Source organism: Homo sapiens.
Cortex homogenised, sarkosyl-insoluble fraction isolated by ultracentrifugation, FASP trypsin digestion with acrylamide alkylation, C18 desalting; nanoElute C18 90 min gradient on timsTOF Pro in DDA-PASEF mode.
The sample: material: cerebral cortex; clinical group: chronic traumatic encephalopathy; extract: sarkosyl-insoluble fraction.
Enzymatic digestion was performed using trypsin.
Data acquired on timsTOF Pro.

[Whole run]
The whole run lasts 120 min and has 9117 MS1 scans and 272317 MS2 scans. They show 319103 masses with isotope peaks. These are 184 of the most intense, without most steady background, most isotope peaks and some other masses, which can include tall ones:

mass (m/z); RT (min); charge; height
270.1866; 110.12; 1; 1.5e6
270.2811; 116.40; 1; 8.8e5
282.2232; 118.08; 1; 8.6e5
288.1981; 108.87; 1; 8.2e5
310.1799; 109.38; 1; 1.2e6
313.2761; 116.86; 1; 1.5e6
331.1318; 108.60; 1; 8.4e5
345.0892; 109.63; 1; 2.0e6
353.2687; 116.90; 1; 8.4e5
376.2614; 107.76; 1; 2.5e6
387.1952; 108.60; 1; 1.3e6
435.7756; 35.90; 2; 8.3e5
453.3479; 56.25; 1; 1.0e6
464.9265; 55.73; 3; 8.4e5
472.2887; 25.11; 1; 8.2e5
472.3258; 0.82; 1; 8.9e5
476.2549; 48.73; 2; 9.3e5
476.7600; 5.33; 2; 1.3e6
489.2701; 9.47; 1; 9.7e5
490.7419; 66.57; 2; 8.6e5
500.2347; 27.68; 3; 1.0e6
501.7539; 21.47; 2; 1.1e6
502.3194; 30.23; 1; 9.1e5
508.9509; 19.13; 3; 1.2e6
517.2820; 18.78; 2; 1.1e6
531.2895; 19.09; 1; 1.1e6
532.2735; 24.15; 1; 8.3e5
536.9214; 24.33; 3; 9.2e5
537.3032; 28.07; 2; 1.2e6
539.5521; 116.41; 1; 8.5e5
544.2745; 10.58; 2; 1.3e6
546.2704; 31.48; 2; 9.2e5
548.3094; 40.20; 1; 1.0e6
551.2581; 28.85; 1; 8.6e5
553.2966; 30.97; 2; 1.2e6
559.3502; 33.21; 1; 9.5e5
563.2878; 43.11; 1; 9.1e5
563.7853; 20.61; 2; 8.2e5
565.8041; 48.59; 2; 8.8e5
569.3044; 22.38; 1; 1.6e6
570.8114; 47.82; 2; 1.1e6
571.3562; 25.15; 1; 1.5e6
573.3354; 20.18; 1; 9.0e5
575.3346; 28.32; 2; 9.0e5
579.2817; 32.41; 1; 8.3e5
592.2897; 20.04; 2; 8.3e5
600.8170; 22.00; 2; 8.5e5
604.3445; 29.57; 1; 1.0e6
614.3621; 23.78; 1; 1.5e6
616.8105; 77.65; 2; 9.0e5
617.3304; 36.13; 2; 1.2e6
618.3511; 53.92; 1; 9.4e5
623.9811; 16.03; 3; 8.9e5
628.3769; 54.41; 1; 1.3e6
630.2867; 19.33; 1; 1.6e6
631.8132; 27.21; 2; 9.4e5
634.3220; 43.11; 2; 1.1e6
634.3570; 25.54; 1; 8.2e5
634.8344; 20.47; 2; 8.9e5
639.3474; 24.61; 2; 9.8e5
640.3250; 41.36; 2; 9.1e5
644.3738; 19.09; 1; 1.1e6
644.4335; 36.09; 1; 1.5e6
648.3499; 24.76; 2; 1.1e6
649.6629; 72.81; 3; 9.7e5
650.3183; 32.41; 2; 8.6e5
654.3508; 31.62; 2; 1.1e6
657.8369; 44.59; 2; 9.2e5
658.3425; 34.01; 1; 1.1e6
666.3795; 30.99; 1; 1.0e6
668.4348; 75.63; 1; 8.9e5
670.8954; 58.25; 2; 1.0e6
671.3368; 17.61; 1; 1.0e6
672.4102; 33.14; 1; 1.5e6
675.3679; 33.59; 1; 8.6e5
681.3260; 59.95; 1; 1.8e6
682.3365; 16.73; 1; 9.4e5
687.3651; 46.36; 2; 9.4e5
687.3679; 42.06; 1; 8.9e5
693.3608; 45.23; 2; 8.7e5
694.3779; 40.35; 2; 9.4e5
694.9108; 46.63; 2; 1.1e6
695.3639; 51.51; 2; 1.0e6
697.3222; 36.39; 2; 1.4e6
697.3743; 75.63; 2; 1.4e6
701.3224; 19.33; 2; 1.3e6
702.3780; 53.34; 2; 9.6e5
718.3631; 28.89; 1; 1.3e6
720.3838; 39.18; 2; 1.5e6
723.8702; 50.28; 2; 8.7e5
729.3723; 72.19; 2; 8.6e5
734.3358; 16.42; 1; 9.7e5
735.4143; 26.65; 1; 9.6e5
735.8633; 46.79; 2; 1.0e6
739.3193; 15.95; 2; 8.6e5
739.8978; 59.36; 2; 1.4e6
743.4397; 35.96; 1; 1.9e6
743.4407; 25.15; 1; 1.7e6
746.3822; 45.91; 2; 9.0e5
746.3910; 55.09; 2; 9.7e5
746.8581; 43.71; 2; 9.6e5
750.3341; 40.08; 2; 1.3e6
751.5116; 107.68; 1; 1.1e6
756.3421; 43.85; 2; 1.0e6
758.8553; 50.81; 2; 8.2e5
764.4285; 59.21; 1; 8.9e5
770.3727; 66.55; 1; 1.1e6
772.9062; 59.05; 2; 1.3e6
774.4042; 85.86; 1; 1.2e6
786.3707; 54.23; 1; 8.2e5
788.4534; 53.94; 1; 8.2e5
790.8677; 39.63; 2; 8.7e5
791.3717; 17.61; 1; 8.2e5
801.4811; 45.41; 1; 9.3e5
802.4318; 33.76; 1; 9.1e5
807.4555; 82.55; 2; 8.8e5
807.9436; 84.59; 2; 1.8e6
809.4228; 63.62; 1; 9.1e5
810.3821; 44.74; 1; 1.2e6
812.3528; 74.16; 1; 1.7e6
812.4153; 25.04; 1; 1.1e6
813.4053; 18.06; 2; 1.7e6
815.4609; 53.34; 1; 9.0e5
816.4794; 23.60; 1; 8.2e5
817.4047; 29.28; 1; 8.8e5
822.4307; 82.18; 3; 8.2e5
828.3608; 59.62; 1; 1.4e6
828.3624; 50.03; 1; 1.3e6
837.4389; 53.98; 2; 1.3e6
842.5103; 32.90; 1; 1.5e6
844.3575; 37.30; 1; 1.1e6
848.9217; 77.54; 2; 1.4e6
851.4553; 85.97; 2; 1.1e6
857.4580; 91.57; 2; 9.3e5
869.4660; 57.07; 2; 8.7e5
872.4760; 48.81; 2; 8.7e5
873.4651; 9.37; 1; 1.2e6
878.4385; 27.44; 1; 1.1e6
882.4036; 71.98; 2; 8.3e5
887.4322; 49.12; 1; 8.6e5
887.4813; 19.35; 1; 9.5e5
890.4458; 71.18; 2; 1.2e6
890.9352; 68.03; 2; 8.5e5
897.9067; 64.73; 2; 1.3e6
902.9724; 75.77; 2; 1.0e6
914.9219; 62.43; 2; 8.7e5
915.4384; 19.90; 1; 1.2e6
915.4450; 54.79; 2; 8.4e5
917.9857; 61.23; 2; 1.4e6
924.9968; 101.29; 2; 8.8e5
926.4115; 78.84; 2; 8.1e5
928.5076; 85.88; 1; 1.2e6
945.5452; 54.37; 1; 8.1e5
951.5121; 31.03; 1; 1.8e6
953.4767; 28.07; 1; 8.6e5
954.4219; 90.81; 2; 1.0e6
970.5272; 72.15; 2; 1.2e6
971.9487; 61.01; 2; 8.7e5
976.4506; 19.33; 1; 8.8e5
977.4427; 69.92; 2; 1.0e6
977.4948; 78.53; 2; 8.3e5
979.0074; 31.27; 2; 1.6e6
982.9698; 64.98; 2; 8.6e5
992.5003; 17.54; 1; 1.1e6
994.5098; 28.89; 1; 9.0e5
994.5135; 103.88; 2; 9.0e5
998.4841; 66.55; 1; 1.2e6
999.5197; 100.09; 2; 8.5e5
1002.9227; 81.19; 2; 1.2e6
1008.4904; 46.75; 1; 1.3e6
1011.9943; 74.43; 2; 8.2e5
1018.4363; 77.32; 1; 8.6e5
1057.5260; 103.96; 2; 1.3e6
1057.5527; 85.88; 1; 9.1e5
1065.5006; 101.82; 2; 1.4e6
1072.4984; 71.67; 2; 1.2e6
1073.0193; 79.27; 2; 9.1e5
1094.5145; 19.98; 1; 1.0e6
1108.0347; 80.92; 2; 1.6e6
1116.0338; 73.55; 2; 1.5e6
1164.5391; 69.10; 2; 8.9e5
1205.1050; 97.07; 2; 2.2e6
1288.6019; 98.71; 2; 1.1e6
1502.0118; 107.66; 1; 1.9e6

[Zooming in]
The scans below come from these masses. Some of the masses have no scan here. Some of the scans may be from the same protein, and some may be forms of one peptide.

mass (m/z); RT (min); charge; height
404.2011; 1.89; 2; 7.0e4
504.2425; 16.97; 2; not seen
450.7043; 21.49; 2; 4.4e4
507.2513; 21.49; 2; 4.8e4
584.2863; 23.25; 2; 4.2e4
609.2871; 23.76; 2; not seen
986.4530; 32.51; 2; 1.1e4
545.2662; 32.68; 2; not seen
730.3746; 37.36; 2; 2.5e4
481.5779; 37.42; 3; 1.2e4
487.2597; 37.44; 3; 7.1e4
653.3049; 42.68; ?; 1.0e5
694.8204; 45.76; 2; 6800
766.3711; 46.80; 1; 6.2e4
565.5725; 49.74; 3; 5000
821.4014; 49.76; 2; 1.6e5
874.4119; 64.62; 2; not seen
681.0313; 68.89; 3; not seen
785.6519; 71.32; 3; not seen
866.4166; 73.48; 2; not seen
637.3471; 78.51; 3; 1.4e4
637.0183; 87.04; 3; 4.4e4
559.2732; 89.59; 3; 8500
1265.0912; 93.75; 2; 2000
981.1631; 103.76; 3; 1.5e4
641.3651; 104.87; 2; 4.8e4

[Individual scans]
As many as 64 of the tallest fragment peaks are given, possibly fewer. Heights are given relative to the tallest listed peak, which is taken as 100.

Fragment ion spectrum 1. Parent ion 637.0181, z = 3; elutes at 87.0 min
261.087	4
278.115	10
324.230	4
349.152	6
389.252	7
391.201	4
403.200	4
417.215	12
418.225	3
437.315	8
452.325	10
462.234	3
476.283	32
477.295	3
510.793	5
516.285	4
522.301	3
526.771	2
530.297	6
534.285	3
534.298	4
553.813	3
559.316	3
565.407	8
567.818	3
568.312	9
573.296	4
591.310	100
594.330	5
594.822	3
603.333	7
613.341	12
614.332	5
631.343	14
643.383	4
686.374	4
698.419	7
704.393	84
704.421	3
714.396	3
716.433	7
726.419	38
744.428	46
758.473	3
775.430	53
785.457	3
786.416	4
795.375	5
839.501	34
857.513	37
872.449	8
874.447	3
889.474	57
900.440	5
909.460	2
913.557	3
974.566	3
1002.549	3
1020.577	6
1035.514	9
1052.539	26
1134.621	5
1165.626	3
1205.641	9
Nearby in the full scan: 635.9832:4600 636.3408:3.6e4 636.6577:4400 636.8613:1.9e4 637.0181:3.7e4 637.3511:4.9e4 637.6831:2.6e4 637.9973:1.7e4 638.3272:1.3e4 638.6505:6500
Peak identities: y3 +LTR = 389.252 | y4 +S = 476.283 | y5 +D = 591.310 | y6 +I = 704.393 | y7 +A = 775.430 | y8 +N = 889.474 | y9 +Y = 1052.539 | y9++ = 526.771 | y10 +I = 1165.626 | b5 = 631.343 | b6 +I = 744.428 | b7 +I = 857.513 | b8 +Y = 1020.577 | b8++ = 510.793 | b9 +N = 1134.621 | b9++ = 567.818 | b10++ +A = 603.333 | y5-H2O = 573.296 | y8-NH3 = 872.449 | y9-NH3 = 1035.514 | b3-H2O = 403.200 | b5-H2O = 613.341 | b6-H2O = 726.419 | b7-H2O = 839.501 | b10-H2O++ = 594.330 | b10-NH3++ = 594.822 | a6 = 716.433 | internal YN = 278.115 | internal PLI = 324.230 | internal YNA = 349.152 | internal IYN = 391.201 | internal PLII = 437.315 | internal KPLI = 452.325 | internal IYNA = 462.234
Rank 1: EYKPLIIYNAIDSLTR
Match probability: 0.99
From: Guanine nucleotide-binding protein G(z) subunit alpha (GNAZ, P19086)

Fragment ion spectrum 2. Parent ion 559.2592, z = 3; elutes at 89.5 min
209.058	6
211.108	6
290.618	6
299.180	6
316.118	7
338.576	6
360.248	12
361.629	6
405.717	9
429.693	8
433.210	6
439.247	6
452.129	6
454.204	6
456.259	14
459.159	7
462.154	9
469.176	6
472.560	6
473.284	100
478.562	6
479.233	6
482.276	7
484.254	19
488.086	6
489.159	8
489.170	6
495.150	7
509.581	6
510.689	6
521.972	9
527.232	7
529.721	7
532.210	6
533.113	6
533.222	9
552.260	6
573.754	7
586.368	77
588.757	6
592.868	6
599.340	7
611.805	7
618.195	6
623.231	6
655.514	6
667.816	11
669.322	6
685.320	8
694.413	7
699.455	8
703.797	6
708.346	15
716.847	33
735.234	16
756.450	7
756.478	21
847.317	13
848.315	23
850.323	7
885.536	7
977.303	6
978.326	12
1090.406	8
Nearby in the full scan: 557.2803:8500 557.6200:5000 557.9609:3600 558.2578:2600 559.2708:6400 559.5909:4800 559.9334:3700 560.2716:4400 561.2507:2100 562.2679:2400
Peak identities: y4 = 473.284 | y5 +L = 586.368 | y6 +L = 699.455 | y7 +G = 756.478 | y13++ = 716.847 | b10 = 1090.406 | y4-NH3 = 456.259
Rank 1: DQPPNSVEGLLNALR with an iron(III) ion in place of three protons (+52.911 Da) (unlocalised)
Match probability: 0.40
From: CYFIP-related Rac1 interactor B (CYRIB, Q9NUQ9), if the peptide is right

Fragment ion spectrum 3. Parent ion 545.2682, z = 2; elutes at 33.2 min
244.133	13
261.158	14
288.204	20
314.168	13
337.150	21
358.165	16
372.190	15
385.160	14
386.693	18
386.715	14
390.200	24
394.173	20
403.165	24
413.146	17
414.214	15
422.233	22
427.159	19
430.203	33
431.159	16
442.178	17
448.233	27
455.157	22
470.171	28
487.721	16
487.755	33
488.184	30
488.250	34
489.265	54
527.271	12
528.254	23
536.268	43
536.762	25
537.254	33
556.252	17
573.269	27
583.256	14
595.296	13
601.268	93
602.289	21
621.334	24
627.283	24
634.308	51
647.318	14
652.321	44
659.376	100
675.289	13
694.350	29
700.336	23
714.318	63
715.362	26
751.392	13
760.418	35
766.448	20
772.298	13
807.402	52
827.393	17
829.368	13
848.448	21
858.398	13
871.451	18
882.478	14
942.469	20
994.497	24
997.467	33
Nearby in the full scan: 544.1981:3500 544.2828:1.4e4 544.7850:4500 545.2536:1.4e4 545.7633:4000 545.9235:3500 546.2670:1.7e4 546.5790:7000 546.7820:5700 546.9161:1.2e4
Peak identities: y2 +NK = 261.158 | y3 +E = 390.200 | y4 +V = 489.265 | y6 +GI = 659.376 | y7 +T = 760.418 | y8++ +T[-18.0106] = 422.233 | y9++ +M = 487.755 | b4 = 431.159 | b5 +G = 488.184 | b6 +I = 601.268 | b7 +V = 700.336 | b8 +E = 829.368 | y2-NH3 = 244.133 | y3-H2O = 372.190 | b4-H2O = 413.146 | b5-H2O = 470.171 | b6-H2O = 583.256 | a4 = 403.165 | a6 = 573.269 | p-H2O++ = 536.268 | p-NH3++ = 536.762
Rank 1: DMT[-18.0106]TGIVENK
Match probability: 0.80
Close rivals: D[-18.0106]MTTGIVENK (0.10)
From: Guanine nucleotide-binding protein G(z) subunit alpha (GNAZ, P19086)

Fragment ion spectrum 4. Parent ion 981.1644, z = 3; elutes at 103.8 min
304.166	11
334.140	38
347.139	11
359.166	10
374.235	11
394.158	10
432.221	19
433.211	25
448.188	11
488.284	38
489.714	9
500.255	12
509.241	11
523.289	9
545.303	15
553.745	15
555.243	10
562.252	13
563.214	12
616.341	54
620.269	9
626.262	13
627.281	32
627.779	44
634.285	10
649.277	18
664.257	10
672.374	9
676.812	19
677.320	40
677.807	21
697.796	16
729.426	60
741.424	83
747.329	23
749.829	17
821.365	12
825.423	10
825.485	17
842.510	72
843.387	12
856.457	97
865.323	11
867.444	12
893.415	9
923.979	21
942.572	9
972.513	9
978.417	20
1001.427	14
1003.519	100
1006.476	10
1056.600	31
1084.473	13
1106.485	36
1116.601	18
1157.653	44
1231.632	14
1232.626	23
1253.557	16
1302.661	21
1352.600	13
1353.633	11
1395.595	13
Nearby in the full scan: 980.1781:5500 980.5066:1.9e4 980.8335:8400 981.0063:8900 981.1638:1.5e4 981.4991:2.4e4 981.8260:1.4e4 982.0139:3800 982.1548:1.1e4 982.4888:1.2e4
Peak identities: y3 +NLK = 374.235 | y4 +N = 488.284 | y5 +Q = 616.341 | y6 +I = 729.426 | y7 +I = 842.510 | y9 +DV = 1056.600 | y10 +T = 1157.653 | b3 +TC[+71.0371]A = 347.139 | b4 +T = 448.188 | b5 +D = 563.214 | b6 +T = 664.257 | b8 +SN = 865.323 | b9 +I = 978.417 | b10 +Q = 1106.485 | b11 +F = 1253.557 | b12 +V = 1352.600 | y7-NH3 = 825.485 | internal FDA = 334.140 | internal VFDA = 433.211 | internal FVFD = 509.241
Rank 1: TC[+71.0371]ATDTSNIQFVFDAVTDVIIQNNLK
Match probability: 0.99
From: Guanine nucleotide-binding protein G(z) subunit alpha (GNAZ, P19086)

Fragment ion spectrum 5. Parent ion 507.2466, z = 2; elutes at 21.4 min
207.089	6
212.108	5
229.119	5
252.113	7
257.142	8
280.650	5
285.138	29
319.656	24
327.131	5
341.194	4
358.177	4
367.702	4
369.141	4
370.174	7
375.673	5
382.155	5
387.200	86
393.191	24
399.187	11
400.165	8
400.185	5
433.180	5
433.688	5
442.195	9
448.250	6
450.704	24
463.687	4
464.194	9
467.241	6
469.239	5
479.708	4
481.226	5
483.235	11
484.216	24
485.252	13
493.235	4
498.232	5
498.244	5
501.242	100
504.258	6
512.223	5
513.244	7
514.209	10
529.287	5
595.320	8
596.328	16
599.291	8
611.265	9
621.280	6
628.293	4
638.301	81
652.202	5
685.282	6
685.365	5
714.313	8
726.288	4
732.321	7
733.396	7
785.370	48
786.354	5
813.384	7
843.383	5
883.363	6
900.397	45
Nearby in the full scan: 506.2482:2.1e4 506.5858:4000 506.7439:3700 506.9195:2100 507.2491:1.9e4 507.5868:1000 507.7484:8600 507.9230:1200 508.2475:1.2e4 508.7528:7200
Peak identities: y3 +PDR = 387.200 | y4 +N = 501.242 | y5 +H = 638.301 | y5++ = 319.656 | y6 +F = 785.370 | y6++ = 393.191 | y7 +D = 900.397 | y7++ = 450.704 | b2 +ID = 229.119 | b4 +FH = 513.244 | y3-NH3 = 370.174 | y4-H2O = 483.235 | y4-NH3 = 484.216 | y5-NH3 = 621.280 | y7-NH3 = 883.363 | b3-H2O = 358.177 | a4 = 485.252 | p-H2O++ = 498.244 | internal NPD = 327.131 | internal DFH = 400.165 | internal DFHN = 514.209
Rank 1: IDFHNPDR
Match probability: 0.99
From: Guanine nucleotide-binding protein G(z) subunit alpha (GNAZ, P19086)

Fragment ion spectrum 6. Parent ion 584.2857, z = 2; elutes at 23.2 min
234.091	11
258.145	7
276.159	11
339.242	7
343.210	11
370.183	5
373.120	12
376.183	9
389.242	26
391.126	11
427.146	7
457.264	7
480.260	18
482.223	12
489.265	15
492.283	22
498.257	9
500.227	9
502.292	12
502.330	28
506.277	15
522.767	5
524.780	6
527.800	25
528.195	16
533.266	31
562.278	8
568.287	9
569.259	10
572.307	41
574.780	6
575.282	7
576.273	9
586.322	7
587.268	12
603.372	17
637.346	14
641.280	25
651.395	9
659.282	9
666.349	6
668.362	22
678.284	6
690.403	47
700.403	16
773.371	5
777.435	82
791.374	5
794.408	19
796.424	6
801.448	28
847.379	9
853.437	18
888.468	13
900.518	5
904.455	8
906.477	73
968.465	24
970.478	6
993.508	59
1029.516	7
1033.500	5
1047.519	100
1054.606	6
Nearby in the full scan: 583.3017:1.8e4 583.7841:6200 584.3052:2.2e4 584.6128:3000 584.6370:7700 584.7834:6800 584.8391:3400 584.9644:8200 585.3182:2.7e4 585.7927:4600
Peak identities: y2 +EK = 276.159 | y3 +L = 389.242 | y4 +L = 502.330 | y5 +T = 603.372 | y6 +S = 690.403 | y7 +S = 777.435 | y8 +E = 906.477 | y9 +S = 993.508 | b3 +C[+71.0371]SE = 391.126 | y2-H2O = 258.145 | y8-H2O = 888.468 | b3-H2O = 373.120 | a2 = 234.091 | p-H2O++ = 575.282 | internal TLLE = 457.264
Rank 1: C[+71.0371]SESSTLLEK
Match probability: 0.99
From: Serine/threonine-protein kinase DCLK2 (DCLK2, Q8N568)

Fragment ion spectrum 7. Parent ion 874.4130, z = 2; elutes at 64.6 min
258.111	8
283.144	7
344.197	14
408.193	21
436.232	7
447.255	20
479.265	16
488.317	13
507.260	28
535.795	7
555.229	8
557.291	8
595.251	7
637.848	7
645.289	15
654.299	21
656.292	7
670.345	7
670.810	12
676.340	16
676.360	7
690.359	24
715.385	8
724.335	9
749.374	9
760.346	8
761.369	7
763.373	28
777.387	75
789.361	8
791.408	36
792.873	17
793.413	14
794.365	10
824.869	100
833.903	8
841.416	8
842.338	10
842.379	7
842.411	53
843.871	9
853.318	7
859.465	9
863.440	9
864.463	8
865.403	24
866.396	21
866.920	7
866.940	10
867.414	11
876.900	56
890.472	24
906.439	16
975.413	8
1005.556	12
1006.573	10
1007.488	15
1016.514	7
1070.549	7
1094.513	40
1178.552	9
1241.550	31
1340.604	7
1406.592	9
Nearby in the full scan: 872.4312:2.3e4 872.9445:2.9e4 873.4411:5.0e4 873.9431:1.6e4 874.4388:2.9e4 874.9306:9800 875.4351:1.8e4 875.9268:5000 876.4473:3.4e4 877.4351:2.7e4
Peak identities: y4 = 488.317 | y6 +C[+71.0371]E = 791.408 | y7 +D = 906.439 | y8 +T = 1007.488 | y9 +S = 1094.513 | y10 +M[+15.9949] = 1241.550 | y13++ +PFY = 824.869 | b3 +VPF = 344.197 | b4 +Y = 507.260 | b5 +M[+15.9949] = 654.299 | b7 +ST = 842.379 | y13-CH4SO++ = 792.873 | a4 = 479.265 | p-CH4SO++ = 842.411 | p-H2O++ = 865.403 | internal PFY = 408.193 | internal PFYM[+15.9949] = 555.229
Rank 1: VPFYM[+15.9949]STDC[+71.0371]ESILR
Match probability: 0.99
From: MAP/microtubule affinity-regulating kinase 4 (MARK4, Q96L34)

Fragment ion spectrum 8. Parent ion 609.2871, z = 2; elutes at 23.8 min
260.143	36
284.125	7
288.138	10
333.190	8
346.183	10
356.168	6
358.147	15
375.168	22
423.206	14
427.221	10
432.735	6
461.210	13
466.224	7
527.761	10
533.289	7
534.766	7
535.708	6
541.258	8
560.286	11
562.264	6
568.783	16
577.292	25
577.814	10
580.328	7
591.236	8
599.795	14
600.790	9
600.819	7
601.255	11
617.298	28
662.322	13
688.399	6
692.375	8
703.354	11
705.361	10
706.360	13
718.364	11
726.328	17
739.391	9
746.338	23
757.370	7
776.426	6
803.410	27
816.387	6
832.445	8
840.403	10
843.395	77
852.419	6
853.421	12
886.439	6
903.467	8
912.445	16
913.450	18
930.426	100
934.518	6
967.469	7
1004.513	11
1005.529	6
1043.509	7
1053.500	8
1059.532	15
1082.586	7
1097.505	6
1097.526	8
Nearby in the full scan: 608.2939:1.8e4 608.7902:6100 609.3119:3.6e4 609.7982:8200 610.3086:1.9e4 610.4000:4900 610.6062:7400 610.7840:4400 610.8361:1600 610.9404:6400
Peak identities: y3 +GNR = 346.183 | y4 +N[+0.9840] = 461.210 | y5 +V = 560.286 | y6 +G = 617.298 | y7 +E = 746.338 | y8 +P = 843.395 | y9 +S = 930.426 | y10 +I = 1043.509 | b2 +C[+71.0371]I = 288.138 | b3 +S = 375.168 | b5 +PE = 601.255 | a2 = 260.143 | internal PEG = 284.125 | internal ISPE = 427.221
Rank 1: C[+71.0371]ISPEGVN[+0.9840]GNR
Match probability: 0.98
From: Serine/threonine-protein kinase DCLK2 (DCLK2, Q8N568)

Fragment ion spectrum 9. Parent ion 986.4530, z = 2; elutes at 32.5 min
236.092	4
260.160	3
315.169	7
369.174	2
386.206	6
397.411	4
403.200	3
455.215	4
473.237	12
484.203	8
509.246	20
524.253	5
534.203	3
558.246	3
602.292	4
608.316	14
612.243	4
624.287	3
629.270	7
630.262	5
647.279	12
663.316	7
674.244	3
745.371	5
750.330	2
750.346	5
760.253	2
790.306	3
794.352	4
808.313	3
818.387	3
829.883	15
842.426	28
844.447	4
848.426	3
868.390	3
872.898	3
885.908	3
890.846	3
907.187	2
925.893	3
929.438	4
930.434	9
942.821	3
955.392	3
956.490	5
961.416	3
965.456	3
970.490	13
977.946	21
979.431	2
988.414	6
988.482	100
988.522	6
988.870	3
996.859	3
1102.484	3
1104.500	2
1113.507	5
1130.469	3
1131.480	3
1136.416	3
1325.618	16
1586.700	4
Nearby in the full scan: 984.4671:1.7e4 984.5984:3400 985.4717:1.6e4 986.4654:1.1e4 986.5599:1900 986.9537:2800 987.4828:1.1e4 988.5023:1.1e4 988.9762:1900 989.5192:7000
Peak identities: y4 = 509.246 | y5 +V = 608.316 | y6 +H = 745.371 | y7 +P = 842.426 | y8 +Q = 970.490 | y11 +PEE = 1325.618 | y11++ = 663.316 | y12++ +C[+71.0371] = 750.346 | y13 +S = 1586.700 | y15++ +IA = 885.908 | y16++ +S = 929.438 | b3 +NSI = 315.169 | b4 +A = 386.206 | b5 +S = 473.237 | b6 +C[+71.0371] = 647.279 | b10 = 1130.469 | b4-NH3 = 369.174 | b6-H2O = 629.270 | b6-NH3 = 630.262 | a10 = 1102.484 | p-NH3++ = 977.946 | internal PEEQ = 484.203 | b10 isotope = 1131.480
Rank 1: NSIASC[+71.0371]PEEQPHVGNYR
Match probability: 0.99
From: MAP/microtubule affinity-regulating kinase 4 (MARK4, Q96L34)

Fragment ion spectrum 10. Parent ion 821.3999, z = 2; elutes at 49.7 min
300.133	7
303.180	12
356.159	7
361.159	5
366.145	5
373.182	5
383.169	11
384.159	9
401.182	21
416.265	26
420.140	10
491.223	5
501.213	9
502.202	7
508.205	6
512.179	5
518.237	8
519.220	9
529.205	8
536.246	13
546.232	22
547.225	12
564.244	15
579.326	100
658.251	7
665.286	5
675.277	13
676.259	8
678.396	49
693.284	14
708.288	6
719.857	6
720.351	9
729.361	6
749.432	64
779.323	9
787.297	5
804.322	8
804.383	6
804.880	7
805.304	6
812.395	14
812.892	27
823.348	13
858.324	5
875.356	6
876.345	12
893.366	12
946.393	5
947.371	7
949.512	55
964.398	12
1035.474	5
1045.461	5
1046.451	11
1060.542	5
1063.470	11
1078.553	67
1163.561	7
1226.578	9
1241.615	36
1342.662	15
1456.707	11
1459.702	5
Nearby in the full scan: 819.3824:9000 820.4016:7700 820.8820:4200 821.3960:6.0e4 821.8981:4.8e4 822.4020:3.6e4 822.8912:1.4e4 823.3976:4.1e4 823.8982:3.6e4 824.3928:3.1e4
Peak identities: y2 +QR = 303.180 | y3 +I = 416.265 | y4 +Y = 579.326 | y5 +V = 678.396 | y6 +A = 749.432 | y8 +EA = 949.512 | y9 +E = 1078.553 | y10 +Y = 1241.615 | y11 +T = 1342.662 | y12 +N = 1456.707 | b3 +GQN = 300.133 | b4 +T = 401.182 | b5 +Y = 564.244 | b6 +E = 693.284 | b8 +EA = 893.366 | b9 +A = 964.398 | b10 +V = 1063.470 | y9-H2O = 1060.542 | y12-H2O++ = 719.857 | y12-NH3++ = 720.351 | b4-H2O = 383.169 | b4-NH3 = 384.159 | b5-H2O = 546.232 | b6-H2O = 675.277 | b6-NH3 = 676.259 | b7-H2O = 804.322 | b7-NH3 = 805.304 | b8-H2O = 875.356 | b8-NH3 = 876.345 | b9-H2O = 946.393 | b9-NH3 = 947.371 | b10-H2O = 1045.461 | b10-NH3 = 1046.451 | a4 = 373.182 | a5 = 536.246 | a6 = 665.286 | a10 = 1035.474 | p-H2O++ = 812.395 | p-NH3++ = 812.892 | internal NTYE = 508.205
Rank 1: GQNTYEEAAVYIQR
Match probability: 0.98
From: Guanine nucleotide-binding protein G(z) subunit alpha (GNAZ, P19086)

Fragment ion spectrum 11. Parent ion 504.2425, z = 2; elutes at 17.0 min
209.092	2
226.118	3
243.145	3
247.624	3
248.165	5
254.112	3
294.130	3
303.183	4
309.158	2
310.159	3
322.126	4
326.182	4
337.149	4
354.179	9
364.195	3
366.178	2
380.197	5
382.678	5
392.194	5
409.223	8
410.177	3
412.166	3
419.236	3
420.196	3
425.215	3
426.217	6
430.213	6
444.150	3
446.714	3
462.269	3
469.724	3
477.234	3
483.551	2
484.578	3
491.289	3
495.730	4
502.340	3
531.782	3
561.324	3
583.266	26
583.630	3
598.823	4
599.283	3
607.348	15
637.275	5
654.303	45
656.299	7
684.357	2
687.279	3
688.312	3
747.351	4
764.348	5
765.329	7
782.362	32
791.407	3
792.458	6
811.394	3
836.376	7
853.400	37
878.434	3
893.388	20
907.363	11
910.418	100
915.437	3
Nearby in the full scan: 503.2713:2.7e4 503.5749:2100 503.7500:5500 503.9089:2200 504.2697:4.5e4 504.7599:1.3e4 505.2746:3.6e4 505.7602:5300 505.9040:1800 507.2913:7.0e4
Peak identities: y3 +FSR = 409.223 | y4 +C[+71.0371] = 583.266 | y5 +A = 654.303 | y6 +Q = 782.362 | y7 +A = 853.400 | y8 +G = 910.418 | b3 +PGA = 226.118 | b4 +Q = 354.179 | b5 +A = 425.215 | y3-NH3 = 392.194 | y5-NH3 = 637.275 | y6-H2O = 764.348 | y6-NH3 = 765.329 | y6-H2O++ = 382.678 | y7-NH3 = 836.376 | y8-NH3 = 893.388 | b4-NH3 = 337.149 | a4 = 326.182 | p-NH3++ = 495.730
Rank 1: PGAQAC[+71.0371]FSR
Match probability: 0.99
From: Guanine nucleotide-binding protein G(z) subunit alpha (GNAZ, P19086)

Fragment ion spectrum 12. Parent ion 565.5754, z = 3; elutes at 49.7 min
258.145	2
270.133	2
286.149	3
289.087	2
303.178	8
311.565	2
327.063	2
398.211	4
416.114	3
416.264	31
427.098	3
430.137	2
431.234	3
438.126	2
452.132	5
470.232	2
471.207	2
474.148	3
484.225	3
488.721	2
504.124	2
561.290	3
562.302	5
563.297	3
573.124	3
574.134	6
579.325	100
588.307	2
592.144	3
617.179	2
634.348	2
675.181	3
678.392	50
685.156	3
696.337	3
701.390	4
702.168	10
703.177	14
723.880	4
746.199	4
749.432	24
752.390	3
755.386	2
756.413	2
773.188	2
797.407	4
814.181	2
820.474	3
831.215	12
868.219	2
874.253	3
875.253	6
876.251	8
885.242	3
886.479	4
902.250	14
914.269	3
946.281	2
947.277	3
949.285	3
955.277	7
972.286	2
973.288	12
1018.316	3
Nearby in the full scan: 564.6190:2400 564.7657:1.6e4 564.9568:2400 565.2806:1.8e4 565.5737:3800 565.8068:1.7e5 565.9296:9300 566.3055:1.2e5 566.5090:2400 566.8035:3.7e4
Against scan 10, this peptide measures about 52.92 Da heavier. The peaks in common include scan 10's y2, y3, y4, y5 and y6. Shifted by that mass: that scan's b6 to 746.199, b8 to 946.281.
Peak identities: y2 +QR = 303.178 | y3 +I = 416.264 | y4 +Y = 579.325 | y5 +V = 678.392 | y6 +A = 749.432 | y7 +A = 820.474 | b6 = 746.199 | b7 +E = 875.253 | b8 +A = 946.281 | y2-NH3 = 286.149 | y4-NH3 = 562.302
Rank 1: GQNTYEEAAVYIQR + an iron(III) ion in place of three protons (+52.911 Da) (site open)
Match probability: 0.90
From: Guanine nucleotide-binding protein G(z) subunit alpha (GNAZ, P19086)

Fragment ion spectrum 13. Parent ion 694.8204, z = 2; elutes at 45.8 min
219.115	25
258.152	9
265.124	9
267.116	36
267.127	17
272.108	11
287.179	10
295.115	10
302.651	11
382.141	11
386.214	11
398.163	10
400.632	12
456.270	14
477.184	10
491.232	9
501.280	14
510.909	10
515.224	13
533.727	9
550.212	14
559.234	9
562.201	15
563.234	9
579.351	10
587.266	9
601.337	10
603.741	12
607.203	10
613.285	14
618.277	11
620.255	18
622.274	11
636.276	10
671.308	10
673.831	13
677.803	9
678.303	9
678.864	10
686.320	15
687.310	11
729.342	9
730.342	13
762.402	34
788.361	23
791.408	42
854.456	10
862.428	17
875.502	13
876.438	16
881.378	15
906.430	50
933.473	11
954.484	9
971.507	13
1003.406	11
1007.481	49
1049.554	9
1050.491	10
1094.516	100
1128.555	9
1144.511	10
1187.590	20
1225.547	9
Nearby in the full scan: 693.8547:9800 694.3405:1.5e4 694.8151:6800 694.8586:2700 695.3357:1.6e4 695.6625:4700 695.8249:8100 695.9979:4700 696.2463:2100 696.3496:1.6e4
Against scan 7, this peptide measures about 359.19 Da lighter. The peaks in common include scan 7's y6, y7, y8 and y9. Moved by the same mass: scan 7's b5 to 295.115 (b2 here).
Peak identities: y6 = 791.408 | y7 +D = 906.430 | y8 +T = 1007.481 | y9 +S = 1094.516 | y10 +M = 1225.547 | y10++ = 613.285 | b2 +YM = 295.115 | b3 +S = 382.141 | a2 = 267.116
Rank 1: YMSTDC[+71.0371]ESILR
Match probability: 0.99
From: MAP/microtubule affinity-regulating kinase 4 (MARK4, Q96L34)

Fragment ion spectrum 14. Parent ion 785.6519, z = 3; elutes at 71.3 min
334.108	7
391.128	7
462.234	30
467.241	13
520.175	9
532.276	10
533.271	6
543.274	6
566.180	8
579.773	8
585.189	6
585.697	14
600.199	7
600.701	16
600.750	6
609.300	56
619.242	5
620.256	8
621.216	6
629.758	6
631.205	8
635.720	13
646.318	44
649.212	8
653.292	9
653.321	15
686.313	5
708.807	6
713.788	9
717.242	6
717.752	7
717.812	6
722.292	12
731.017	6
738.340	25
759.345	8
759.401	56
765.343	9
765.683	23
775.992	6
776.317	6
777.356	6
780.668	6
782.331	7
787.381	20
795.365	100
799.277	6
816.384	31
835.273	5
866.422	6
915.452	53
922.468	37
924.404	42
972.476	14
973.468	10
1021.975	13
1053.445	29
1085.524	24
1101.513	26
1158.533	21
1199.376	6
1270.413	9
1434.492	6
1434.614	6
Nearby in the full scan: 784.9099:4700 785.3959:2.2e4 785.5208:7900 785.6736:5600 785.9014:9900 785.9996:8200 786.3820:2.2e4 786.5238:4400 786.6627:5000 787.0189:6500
Peak identities: y4 = 532.276 | y5 +N = 646.318 | y6 +L = 759.401 | y7 +Y = 922.468 | y8 +Y = 1085.524 | y8++ = 543.274 | b10 = 1199.376 | b10++ = 600.199 | b11 +A = 1270.413 | b11++ = 635.720 | b12++ +Y = 717.242
Rank 1: SSEYHLEDNAAYYLNDLER and an iron(III) ion in place of three protons (+52.911 Da), position not fixed by the fragments
Match probability: 0.40
From: Guanine nucleotide-binding protein G(z) subunit alpha (GNAZ, P19086), if the peptide is right

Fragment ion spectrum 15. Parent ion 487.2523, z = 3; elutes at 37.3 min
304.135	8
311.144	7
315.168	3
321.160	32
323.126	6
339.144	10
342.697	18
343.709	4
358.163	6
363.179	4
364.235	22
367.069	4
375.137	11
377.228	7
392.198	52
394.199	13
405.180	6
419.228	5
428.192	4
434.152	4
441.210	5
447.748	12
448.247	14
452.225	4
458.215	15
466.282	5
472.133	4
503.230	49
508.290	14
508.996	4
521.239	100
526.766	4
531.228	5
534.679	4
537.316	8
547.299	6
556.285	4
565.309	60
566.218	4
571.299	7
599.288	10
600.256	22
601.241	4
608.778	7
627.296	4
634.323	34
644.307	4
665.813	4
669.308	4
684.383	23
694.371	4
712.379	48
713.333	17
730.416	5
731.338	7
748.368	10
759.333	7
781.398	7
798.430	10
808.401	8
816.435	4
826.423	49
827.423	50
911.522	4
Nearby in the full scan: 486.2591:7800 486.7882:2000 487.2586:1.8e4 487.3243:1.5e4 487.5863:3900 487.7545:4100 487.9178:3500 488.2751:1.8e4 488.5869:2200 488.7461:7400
Peak identities: y2 +C[+71.0371]K = 321.160 | y3 +A = 392.198 | y4 +E = 521.239 | y5 +L = 634.323 | y6 +N = 748.368 | b3 +IIH = 364.235 | b5 +SG = 508.290 | b6 +G = 565.309 | b7 +F = 712.379 | b8 +N = 826.423 | y2-NH3 = 304.135 | y4-H2O = 503.230 | y6-NH3 = 731.338 | y11-NH3++ = 608.778 | b6-H2O = 547.299 | b7-H2O = 694.371 | a6 = 537.316 | a7 = 684.383 | a8 = 798.430 | internal HSGG = 339.144 | internal EAC[+71.0371] = 375.137 | b8 isotope = 827.423
Rank 1: IIHSGGFNLEAC[+71.0371]K
Match probability: 0.99
From: Guanine nucleotide-binding protein G(z) subunit alpha (GNAZ, P19086)

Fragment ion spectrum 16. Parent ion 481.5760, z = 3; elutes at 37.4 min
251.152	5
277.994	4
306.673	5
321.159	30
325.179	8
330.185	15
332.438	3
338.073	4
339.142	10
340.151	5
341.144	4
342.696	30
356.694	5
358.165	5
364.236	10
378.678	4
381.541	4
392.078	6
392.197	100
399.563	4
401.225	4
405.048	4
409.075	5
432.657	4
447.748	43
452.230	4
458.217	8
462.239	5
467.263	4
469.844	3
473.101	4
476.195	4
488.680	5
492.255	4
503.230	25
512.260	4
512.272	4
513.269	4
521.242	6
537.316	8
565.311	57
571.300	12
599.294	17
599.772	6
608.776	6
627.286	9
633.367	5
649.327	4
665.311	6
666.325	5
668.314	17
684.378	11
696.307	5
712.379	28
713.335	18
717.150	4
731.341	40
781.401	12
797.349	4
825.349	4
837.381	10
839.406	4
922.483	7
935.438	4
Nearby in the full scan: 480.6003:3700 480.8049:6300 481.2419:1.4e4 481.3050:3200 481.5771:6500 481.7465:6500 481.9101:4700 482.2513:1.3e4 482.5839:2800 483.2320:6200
Relative to scan 15, this peptide measures about 17.03 Da lighter. Recurring here: that scan's b3, b6, b7, y2, y3 and y4. Moved by the same mass: scan 15's y6 to 731.341.
Peak identities: y2 +C[+71.0371]K = 321.159 | y3 +A = 392.197 | y4 +E = 521.242 | y6 +N[-17.0265]L = 731.341 | y8 +GF = 935.438 | y11++ +HSG = 608.776 | b3 +IIH = 364.236 | b6 +SGG = 565.311 | b7 +F = 712.379 | b7++ = 356.694 | b9 +N[-17.0265]L = 922.483 | y4-H2O = 503.230 | y6-H2O = 713.335 | y11-H2O++ = 599.772 | a6 = 537.316 | internal IH = 251.152 | internal HSGG = 339.142 | internal N[-17.0265]LE = 340.151
Rank 1: IIHSGGFN[-17.0265]LEAC[+71.0371]K
Match probability: 0.70
From: Guanine nucleotide-binding protein G(z) subunit alpha (GNAZ, P19086), if the peptide is right

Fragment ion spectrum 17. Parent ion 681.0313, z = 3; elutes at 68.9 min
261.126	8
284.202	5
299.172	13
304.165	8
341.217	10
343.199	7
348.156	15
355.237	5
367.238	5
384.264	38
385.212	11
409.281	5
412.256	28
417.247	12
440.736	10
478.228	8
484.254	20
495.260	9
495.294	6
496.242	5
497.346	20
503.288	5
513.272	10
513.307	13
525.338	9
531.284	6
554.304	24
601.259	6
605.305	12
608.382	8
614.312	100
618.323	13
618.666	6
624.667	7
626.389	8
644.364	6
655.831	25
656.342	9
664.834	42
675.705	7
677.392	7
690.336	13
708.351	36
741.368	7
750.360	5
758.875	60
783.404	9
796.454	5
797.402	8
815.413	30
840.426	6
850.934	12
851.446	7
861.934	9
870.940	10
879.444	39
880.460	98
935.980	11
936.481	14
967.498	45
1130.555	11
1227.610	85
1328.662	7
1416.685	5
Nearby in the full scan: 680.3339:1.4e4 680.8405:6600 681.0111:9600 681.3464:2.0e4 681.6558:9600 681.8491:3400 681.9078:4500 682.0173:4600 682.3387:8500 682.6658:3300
Peak identities: y2 +ER = 304.165 | y3 +L = 417.247 | y4 +H = 554.304 | y6 +TQ = 783.404 | y7 +P = 880.460 | y7++ = 440.736 | y8 +S = 967.498 | y8++ = 484.254 | y9 +Y = 1130.555 | y10 +P = 1227.610 | y10++ = 614.312 | y11 +T = 1328.662 | y11++ = 664.834 | y12++ +S = 708.351 | y13++ +T = 758.875 | y14++ +L = 815.413 | y15++ +A = 850.934 | y16++ +G = 879.444 | y17++ +L = 935.980 | b3 +GLL = 284.202 | b4 +G = 341.217 | b5 +A = 412.256 | b6 +L = 525.338 | b7 +T = 626.389 | y10-H2O++ = 605.305 | y11-H2O++ = 655.831 | y13-NH3++ = 750.360 | y16-NH3++ = 870.940 | b7-H2O = 608.382 | b9-H2O = 796.454 | a5 = 384.264 | a6 = 497.346 | internal PY = 261.126 | internal GALT = 343.199 | internal PYS = 348.156 | internal LLGA = 355.237 | y17++ isotope = 936.481
Rank 1: GLLGALTSTPYSPTQHLER
Match probability: 0.99
From: CYFIP-related Rac1 interactor B (CYRIB, Q9NUQ9)

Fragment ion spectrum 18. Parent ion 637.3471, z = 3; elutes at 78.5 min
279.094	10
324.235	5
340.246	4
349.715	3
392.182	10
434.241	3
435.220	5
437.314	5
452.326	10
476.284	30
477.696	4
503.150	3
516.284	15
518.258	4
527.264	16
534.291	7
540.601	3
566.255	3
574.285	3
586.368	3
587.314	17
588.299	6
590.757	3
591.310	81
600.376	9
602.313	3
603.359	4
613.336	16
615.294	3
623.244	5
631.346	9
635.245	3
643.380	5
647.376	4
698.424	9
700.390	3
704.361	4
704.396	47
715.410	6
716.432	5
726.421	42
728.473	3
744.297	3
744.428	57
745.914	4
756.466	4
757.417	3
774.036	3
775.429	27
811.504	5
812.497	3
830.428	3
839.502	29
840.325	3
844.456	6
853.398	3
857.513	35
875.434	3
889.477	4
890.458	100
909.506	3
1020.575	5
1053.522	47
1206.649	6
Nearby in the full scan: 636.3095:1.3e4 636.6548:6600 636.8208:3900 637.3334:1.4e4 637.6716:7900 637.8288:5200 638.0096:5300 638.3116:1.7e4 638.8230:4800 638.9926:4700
Compared with scan 1, the neutral mass is about 0.99 Da heavier. Recurring here: that scan's b5, b6, b7, b8, y4, y5, y6 and y7. Moved by the same mass, divided by the ion's charge: scan 1's y8 to 890.458, y9 to 1053.522, y9++ to 527.264.
Peak identities: y4 = 476.284 | y5 +D = 591.310 | y6 +I = 704.396 | y7 +A = 775.429 | y8 +N[+0.9840] = 890.458 | y9 +Y = 1053.522 | y9++ = 527.264 | b4 = 518.258 | b5 +L = 631.346 | b6 +I = 744.428 | b7 +I = 857.513 | b8 +Y = 1020.575 | b10 +N[+0.9840]A = 1206.649 | y5-NH3 = 574.285 | y7-H2O = 757.417 | b5-H2O = 613.336 | b6-H2O = 726.421 | b7-H2O = 839.502 | a6 = 716.432 | internal IYN[+0.9840] = 392.182 | internal PLII = 437.314 | internal KPLI = 452.326 | internal PLIIY = 600.376
Rank 1: EYKPLIIYN[+0.9840]AIDSLTR
Match probability: 0.99
From: Guanine nucleotide-binding protein G(z) subunit alpha (GNAZ, P19086)

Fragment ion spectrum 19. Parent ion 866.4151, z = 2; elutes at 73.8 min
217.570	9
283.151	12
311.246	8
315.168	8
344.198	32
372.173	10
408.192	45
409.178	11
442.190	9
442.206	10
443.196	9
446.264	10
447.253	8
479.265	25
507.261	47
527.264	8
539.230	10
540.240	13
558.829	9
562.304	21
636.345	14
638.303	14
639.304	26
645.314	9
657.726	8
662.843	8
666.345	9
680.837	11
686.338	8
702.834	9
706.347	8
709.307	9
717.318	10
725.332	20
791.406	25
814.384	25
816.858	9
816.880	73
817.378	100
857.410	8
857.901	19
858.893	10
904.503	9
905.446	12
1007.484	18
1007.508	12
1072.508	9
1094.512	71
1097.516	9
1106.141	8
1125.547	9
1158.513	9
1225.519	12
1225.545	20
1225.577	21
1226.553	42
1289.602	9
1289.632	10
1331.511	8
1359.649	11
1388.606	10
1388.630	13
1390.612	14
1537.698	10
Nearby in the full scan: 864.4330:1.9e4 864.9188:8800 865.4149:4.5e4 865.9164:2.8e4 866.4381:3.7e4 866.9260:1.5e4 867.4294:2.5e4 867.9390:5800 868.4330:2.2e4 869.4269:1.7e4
Compared with scan 7, the neutral mass is about 16.00 Da lighter. The peaks in common include scan 7's b3, b4, y6, y8 and y9. Shifted by that mass, divided by the ion's charge: scan 7's b5 to 638.303, y10 to 1225.545, y13++ to 816.880.
Peak identities: y6 = 791.406 | y8 +TD = 1007.484 | y9 +S = 1094.512 | y10 +M = 1225.545 | y11 +Y = 1388.630 | y13++ +PF = 816.880 | b3 +VPF = 344.198 | b4 +Y = 507.261 | b5 +M = 638.303 | b6 +S = 725.332 | b11 = 1331.511 | a4 = 479.265 | p-H2O++ = 857.410 | p-NH3++ = 857.901 | internal PFY = 408.192 | internal PFYM = 539.230 | y13++ isotope = 817.378
Rank 1: VPFYMSTDC[+71.0371]ESILR
Match probability: 0.99
From: MAP/microtubule affinity-regulating kinase 4 (MARK4, Q96L34)

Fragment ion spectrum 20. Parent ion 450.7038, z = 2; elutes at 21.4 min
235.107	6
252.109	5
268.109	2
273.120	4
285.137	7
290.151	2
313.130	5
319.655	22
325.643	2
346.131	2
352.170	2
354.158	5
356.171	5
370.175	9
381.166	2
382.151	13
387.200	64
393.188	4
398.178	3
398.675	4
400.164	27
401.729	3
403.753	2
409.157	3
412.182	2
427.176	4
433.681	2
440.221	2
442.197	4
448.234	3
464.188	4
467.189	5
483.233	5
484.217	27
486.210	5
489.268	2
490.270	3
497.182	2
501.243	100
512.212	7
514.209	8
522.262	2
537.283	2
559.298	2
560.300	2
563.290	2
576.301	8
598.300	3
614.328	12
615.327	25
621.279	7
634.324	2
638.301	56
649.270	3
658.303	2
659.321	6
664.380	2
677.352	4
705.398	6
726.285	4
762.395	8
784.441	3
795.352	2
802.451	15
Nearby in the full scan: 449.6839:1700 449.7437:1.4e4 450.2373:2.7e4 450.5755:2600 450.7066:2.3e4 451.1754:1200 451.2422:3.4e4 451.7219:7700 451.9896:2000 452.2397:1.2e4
Against scan 5, this peptide measures about 113.09 Da lighter. The two peak together, so the shorter may have broken off the longer in the ion source. Recurring here: that scan's y3, y4, y5, y5++ and y6++. Moved by the same mass: that scan's b4 to 400.164 (b3 here).
Peak identities: y2 +DR = 290.151 | y3 +P = 387.200 | y4 +N = 501.243 | y5 +H = 638.301 | y5++ = 319.655 | y6++ +F = 393.188 | b3 +DFH = 400.164 | b4 +N = 514.209 | b6 +PD = 726.285 | y2-NH3 = 273.120 | y3-NH3 = 370.175 | y4-H2O = 483.233 | y4-NH3 = 484.217 | y5-NH3 = 621.279 | b3-H2O = 382.151 | b4-NH3 = 497.182 | a2 = 235.107 | a4 = 486.210 | internal HN = 252.109 | internal FH = 285.137 | internal HNPD = 464.188
Rank 1: DFHNPDR
Match probability: 0.99
From: Guanine nucleotide-binding protein G(z) subunit alpha (GNAZ, P19086)

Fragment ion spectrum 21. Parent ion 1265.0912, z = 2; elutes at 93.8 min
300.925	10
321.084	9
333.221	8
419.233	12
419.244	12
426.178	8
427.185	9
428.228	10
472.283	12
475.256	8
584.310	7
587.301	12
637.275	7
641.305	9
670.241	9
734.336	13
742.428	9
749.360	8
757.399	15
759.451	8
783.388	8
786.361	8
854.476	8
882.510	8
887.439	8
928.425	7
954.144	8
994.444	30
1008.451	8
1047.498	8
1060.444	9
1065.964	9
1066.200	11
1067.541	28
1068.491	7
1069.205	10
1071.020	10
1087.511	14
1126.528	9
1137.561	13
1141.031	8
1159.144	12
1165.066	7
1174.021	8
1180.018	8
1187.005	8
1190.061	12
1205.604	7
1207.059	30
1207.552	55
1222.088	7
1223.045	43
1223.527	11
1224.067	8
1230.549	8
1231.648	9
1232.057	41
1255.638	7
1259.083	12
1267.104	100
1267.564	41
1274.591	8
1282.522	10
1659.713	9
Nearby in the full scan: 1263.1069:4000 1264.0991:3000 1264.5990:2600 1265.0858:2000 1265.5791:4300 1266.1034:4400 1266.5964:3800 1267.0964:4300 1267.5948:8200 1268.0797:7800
Peak identities: y3 +PFR = 419.244 | y6 +SNE = 749.360 | y8 +C[+71.0371]A = 994.444 | y21-NH3++ = 1207.059 | y21-NH3++ isotope = 1207.552
Rank 1: VTSLDELLEGESYVC[+71.0371]ASNEPFR
Match probability: 0.60
From: Serine/threonine-protein kinase DCLK2 (DCLK2, Q8N568), if the peptide is right

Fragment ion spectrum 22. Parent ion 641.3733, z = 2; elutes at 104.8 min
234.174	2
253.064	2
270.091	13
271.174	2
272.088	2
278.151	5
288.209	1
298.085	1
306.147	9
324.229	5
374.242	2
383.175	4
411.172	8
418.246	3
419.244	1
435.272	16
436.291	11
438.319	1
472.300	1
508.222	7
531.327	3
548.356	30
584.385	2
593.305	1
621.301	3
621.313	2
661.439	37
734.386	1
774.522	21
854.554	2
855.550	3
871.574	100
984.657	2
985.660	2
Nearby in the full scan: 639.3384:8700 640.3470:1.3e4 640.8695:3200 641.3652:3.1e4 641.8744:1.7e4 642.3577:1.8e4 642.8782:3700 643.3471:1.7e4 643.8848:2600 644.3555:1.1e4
Peak identities: no assignments
Rank 1: no confident match

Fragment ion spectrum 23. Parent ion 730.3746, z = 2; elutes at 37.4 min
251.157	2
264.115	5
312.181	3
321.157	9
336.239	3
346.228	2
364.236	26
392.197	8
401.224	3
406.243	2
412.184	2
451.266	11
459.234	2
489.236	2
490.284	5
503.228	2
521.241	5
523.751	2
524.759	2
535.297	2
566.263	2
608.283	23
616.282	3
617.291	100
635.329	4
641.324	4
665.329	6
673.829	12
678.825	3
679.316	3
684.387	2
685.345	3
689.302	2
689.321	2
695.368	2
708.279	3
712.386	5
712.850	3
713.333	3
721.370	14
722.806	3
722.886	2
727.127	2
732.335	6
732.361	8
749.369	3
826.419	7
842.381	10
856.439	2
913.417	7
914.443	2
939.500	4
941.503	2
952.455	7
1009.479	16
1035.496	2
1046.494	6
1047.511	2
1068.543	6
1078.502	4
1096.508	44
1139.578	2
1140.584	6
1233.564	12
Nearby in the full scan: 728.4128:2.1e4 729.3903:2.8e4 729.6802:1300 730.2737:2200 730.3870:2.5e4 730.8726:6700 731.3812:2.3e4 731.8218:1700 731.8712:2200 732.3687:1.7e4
The same neutral mass as scan 15, in a different charge state and at about the same time. Shared peaks include scan 15's b3, b7, b8, y2, y3 and y4.
Peak identities: y2 +C[+71.0371]K = 321.157 | y3 +A = 392.197 | y4 +E = 521.241 | y8 = 952.455 | y9 +G = 1009.479 | y10 +S = 1096.508 | y11 +H = 1233.564 | y11++ = 617.291 | y12++ +I = 673.829 | b3 +IIH = 364.236 | b4 +S = 451.266 | b7 +GGF = 712.386 | b8 +N = 826.419 | b9 +L = 939.500 | b10 +E = 1068.543 | b11 +A = 1139.578 | y4-H2O = 503.228 | y10-H2O = 1078.502 | y11-H2O++ = 608.283 | y12-NH3++ = 665.329 | b3-H2O = 346.228 | b5-H2O = 490.284 | a3 = 336.239 | a7 = 684.387 | p-H2O++ = 721.370
Rank 1: IIHSGGFNLEAC[+71.0371]K
Match probability: 0.99
From: Guanine nucleotide-binding protein G(z) subunit alpha (GNAZ, P19086)

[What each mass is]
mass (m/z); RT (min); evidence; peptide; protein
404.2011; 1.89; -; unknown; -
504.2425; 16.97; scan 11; PGAQAC[+71.0371]FSR; GNAZ
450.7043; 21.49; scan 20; DFHNPDR; GNAZ
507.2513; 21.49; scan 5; IDFHNPDR; GNAZ
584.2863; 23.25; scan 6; C[+71.0371]SESSTLLEK; DCLK2
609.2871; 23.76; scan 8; C[+71.0371]ISPEGVN[+0.9840]GNR; DCLK2
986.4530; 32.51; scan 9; NSIASC[+71.0371]PEEQPHVGNYR; MARK4
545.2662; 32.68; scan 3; DMT[-18.0106]TGIVENK (site uncertain); GNAZ
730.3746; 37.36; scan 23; IIHSGGFNLEAC[+71.0371]K; GNAZ
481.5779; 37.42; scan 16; IIHSGGFN[-17.0265]LEAC[+71.0371]K (uncertain); GNAZ, if the peptide is right
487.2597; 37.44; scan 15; IIHSGGFNLEAC[+71.0371]K; GNAZ
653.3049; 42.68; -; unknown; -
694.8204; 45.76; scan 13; YMSTDC[+71.0371]ESILR; MARK4
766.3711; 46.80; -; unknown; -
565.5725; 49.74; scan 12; GQNTYEEAAVYIQR, carrying an iron(III) ion in place of three protons (+52.911 Da) at an undetermined site; GNAZ
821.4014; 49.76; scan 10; GQNTYEEAAVYIQR; GNAZ
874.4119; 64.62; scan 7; VPFYM[+15.9949]STDC[+71.0371]ESILR; MARK4
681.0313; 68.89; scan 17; GLLGALTSTPYSPTQHLER; CYRIB
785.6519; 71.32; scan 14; SSEYHLEDNAAYYLNDLER with an iron(III) ion in place of three protons (+52.911 Da) (unlocalised) (only a guess); GNAZ, if the peptide is right
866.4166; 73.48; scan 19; VPFYMSTDC[+71.0371]ESILR; MARK4
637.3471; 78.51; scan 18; EYKPLIIYN[+0.9840]AIDSLTR; GNAZ
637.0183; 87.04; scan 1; EYKPLIIYNAIDSLTR; GNAZ
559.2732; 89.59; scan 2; DQPPNSVEGLLNALR with an iron(III) ion in place of three protons (+52.911 Da); the site is not settled (only a guess); CYRIB, if the peptide is right
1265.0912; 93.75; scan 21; VTSLDELLEGESYVC[+71.0371]ASNEPFR (uncertain); DCLK2, if the peptide is right
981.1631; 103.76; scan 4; TC[+71.0371]ATDTSNIQFVFDAVTDVIIQNNLK; GNAZ
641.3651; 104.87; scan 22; unknown; -

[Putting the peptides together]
- Scans 1, 3, 4, 5, 10, 11, 12, 15, 18, 20 and 23: 8 peptides of Guanine nucleotide-binding protein G(z) subunit alpha (GNAZ, P19086). These scans cover residues 55-83, 93-100, 135-143, 180-189, 293-306 and 325-350 of its 355 residues. Scans 14 and 16 may belong here too.
- Scans 6 and 8: 2 peptides of Serine/threonine-protein kinase DCLK2 (DCLK2, Q8N568). These scans cover residues 373-393 of its 766 residues. Scan 21 may belong here too.
- Scans 7, 9, 13 and 19: 3 peptides of MAP/microtubule affinity-regulating kinase 4 (MARK4, Q96L34). These scans cover residues 44-60 and 275-288 of its 752 residues.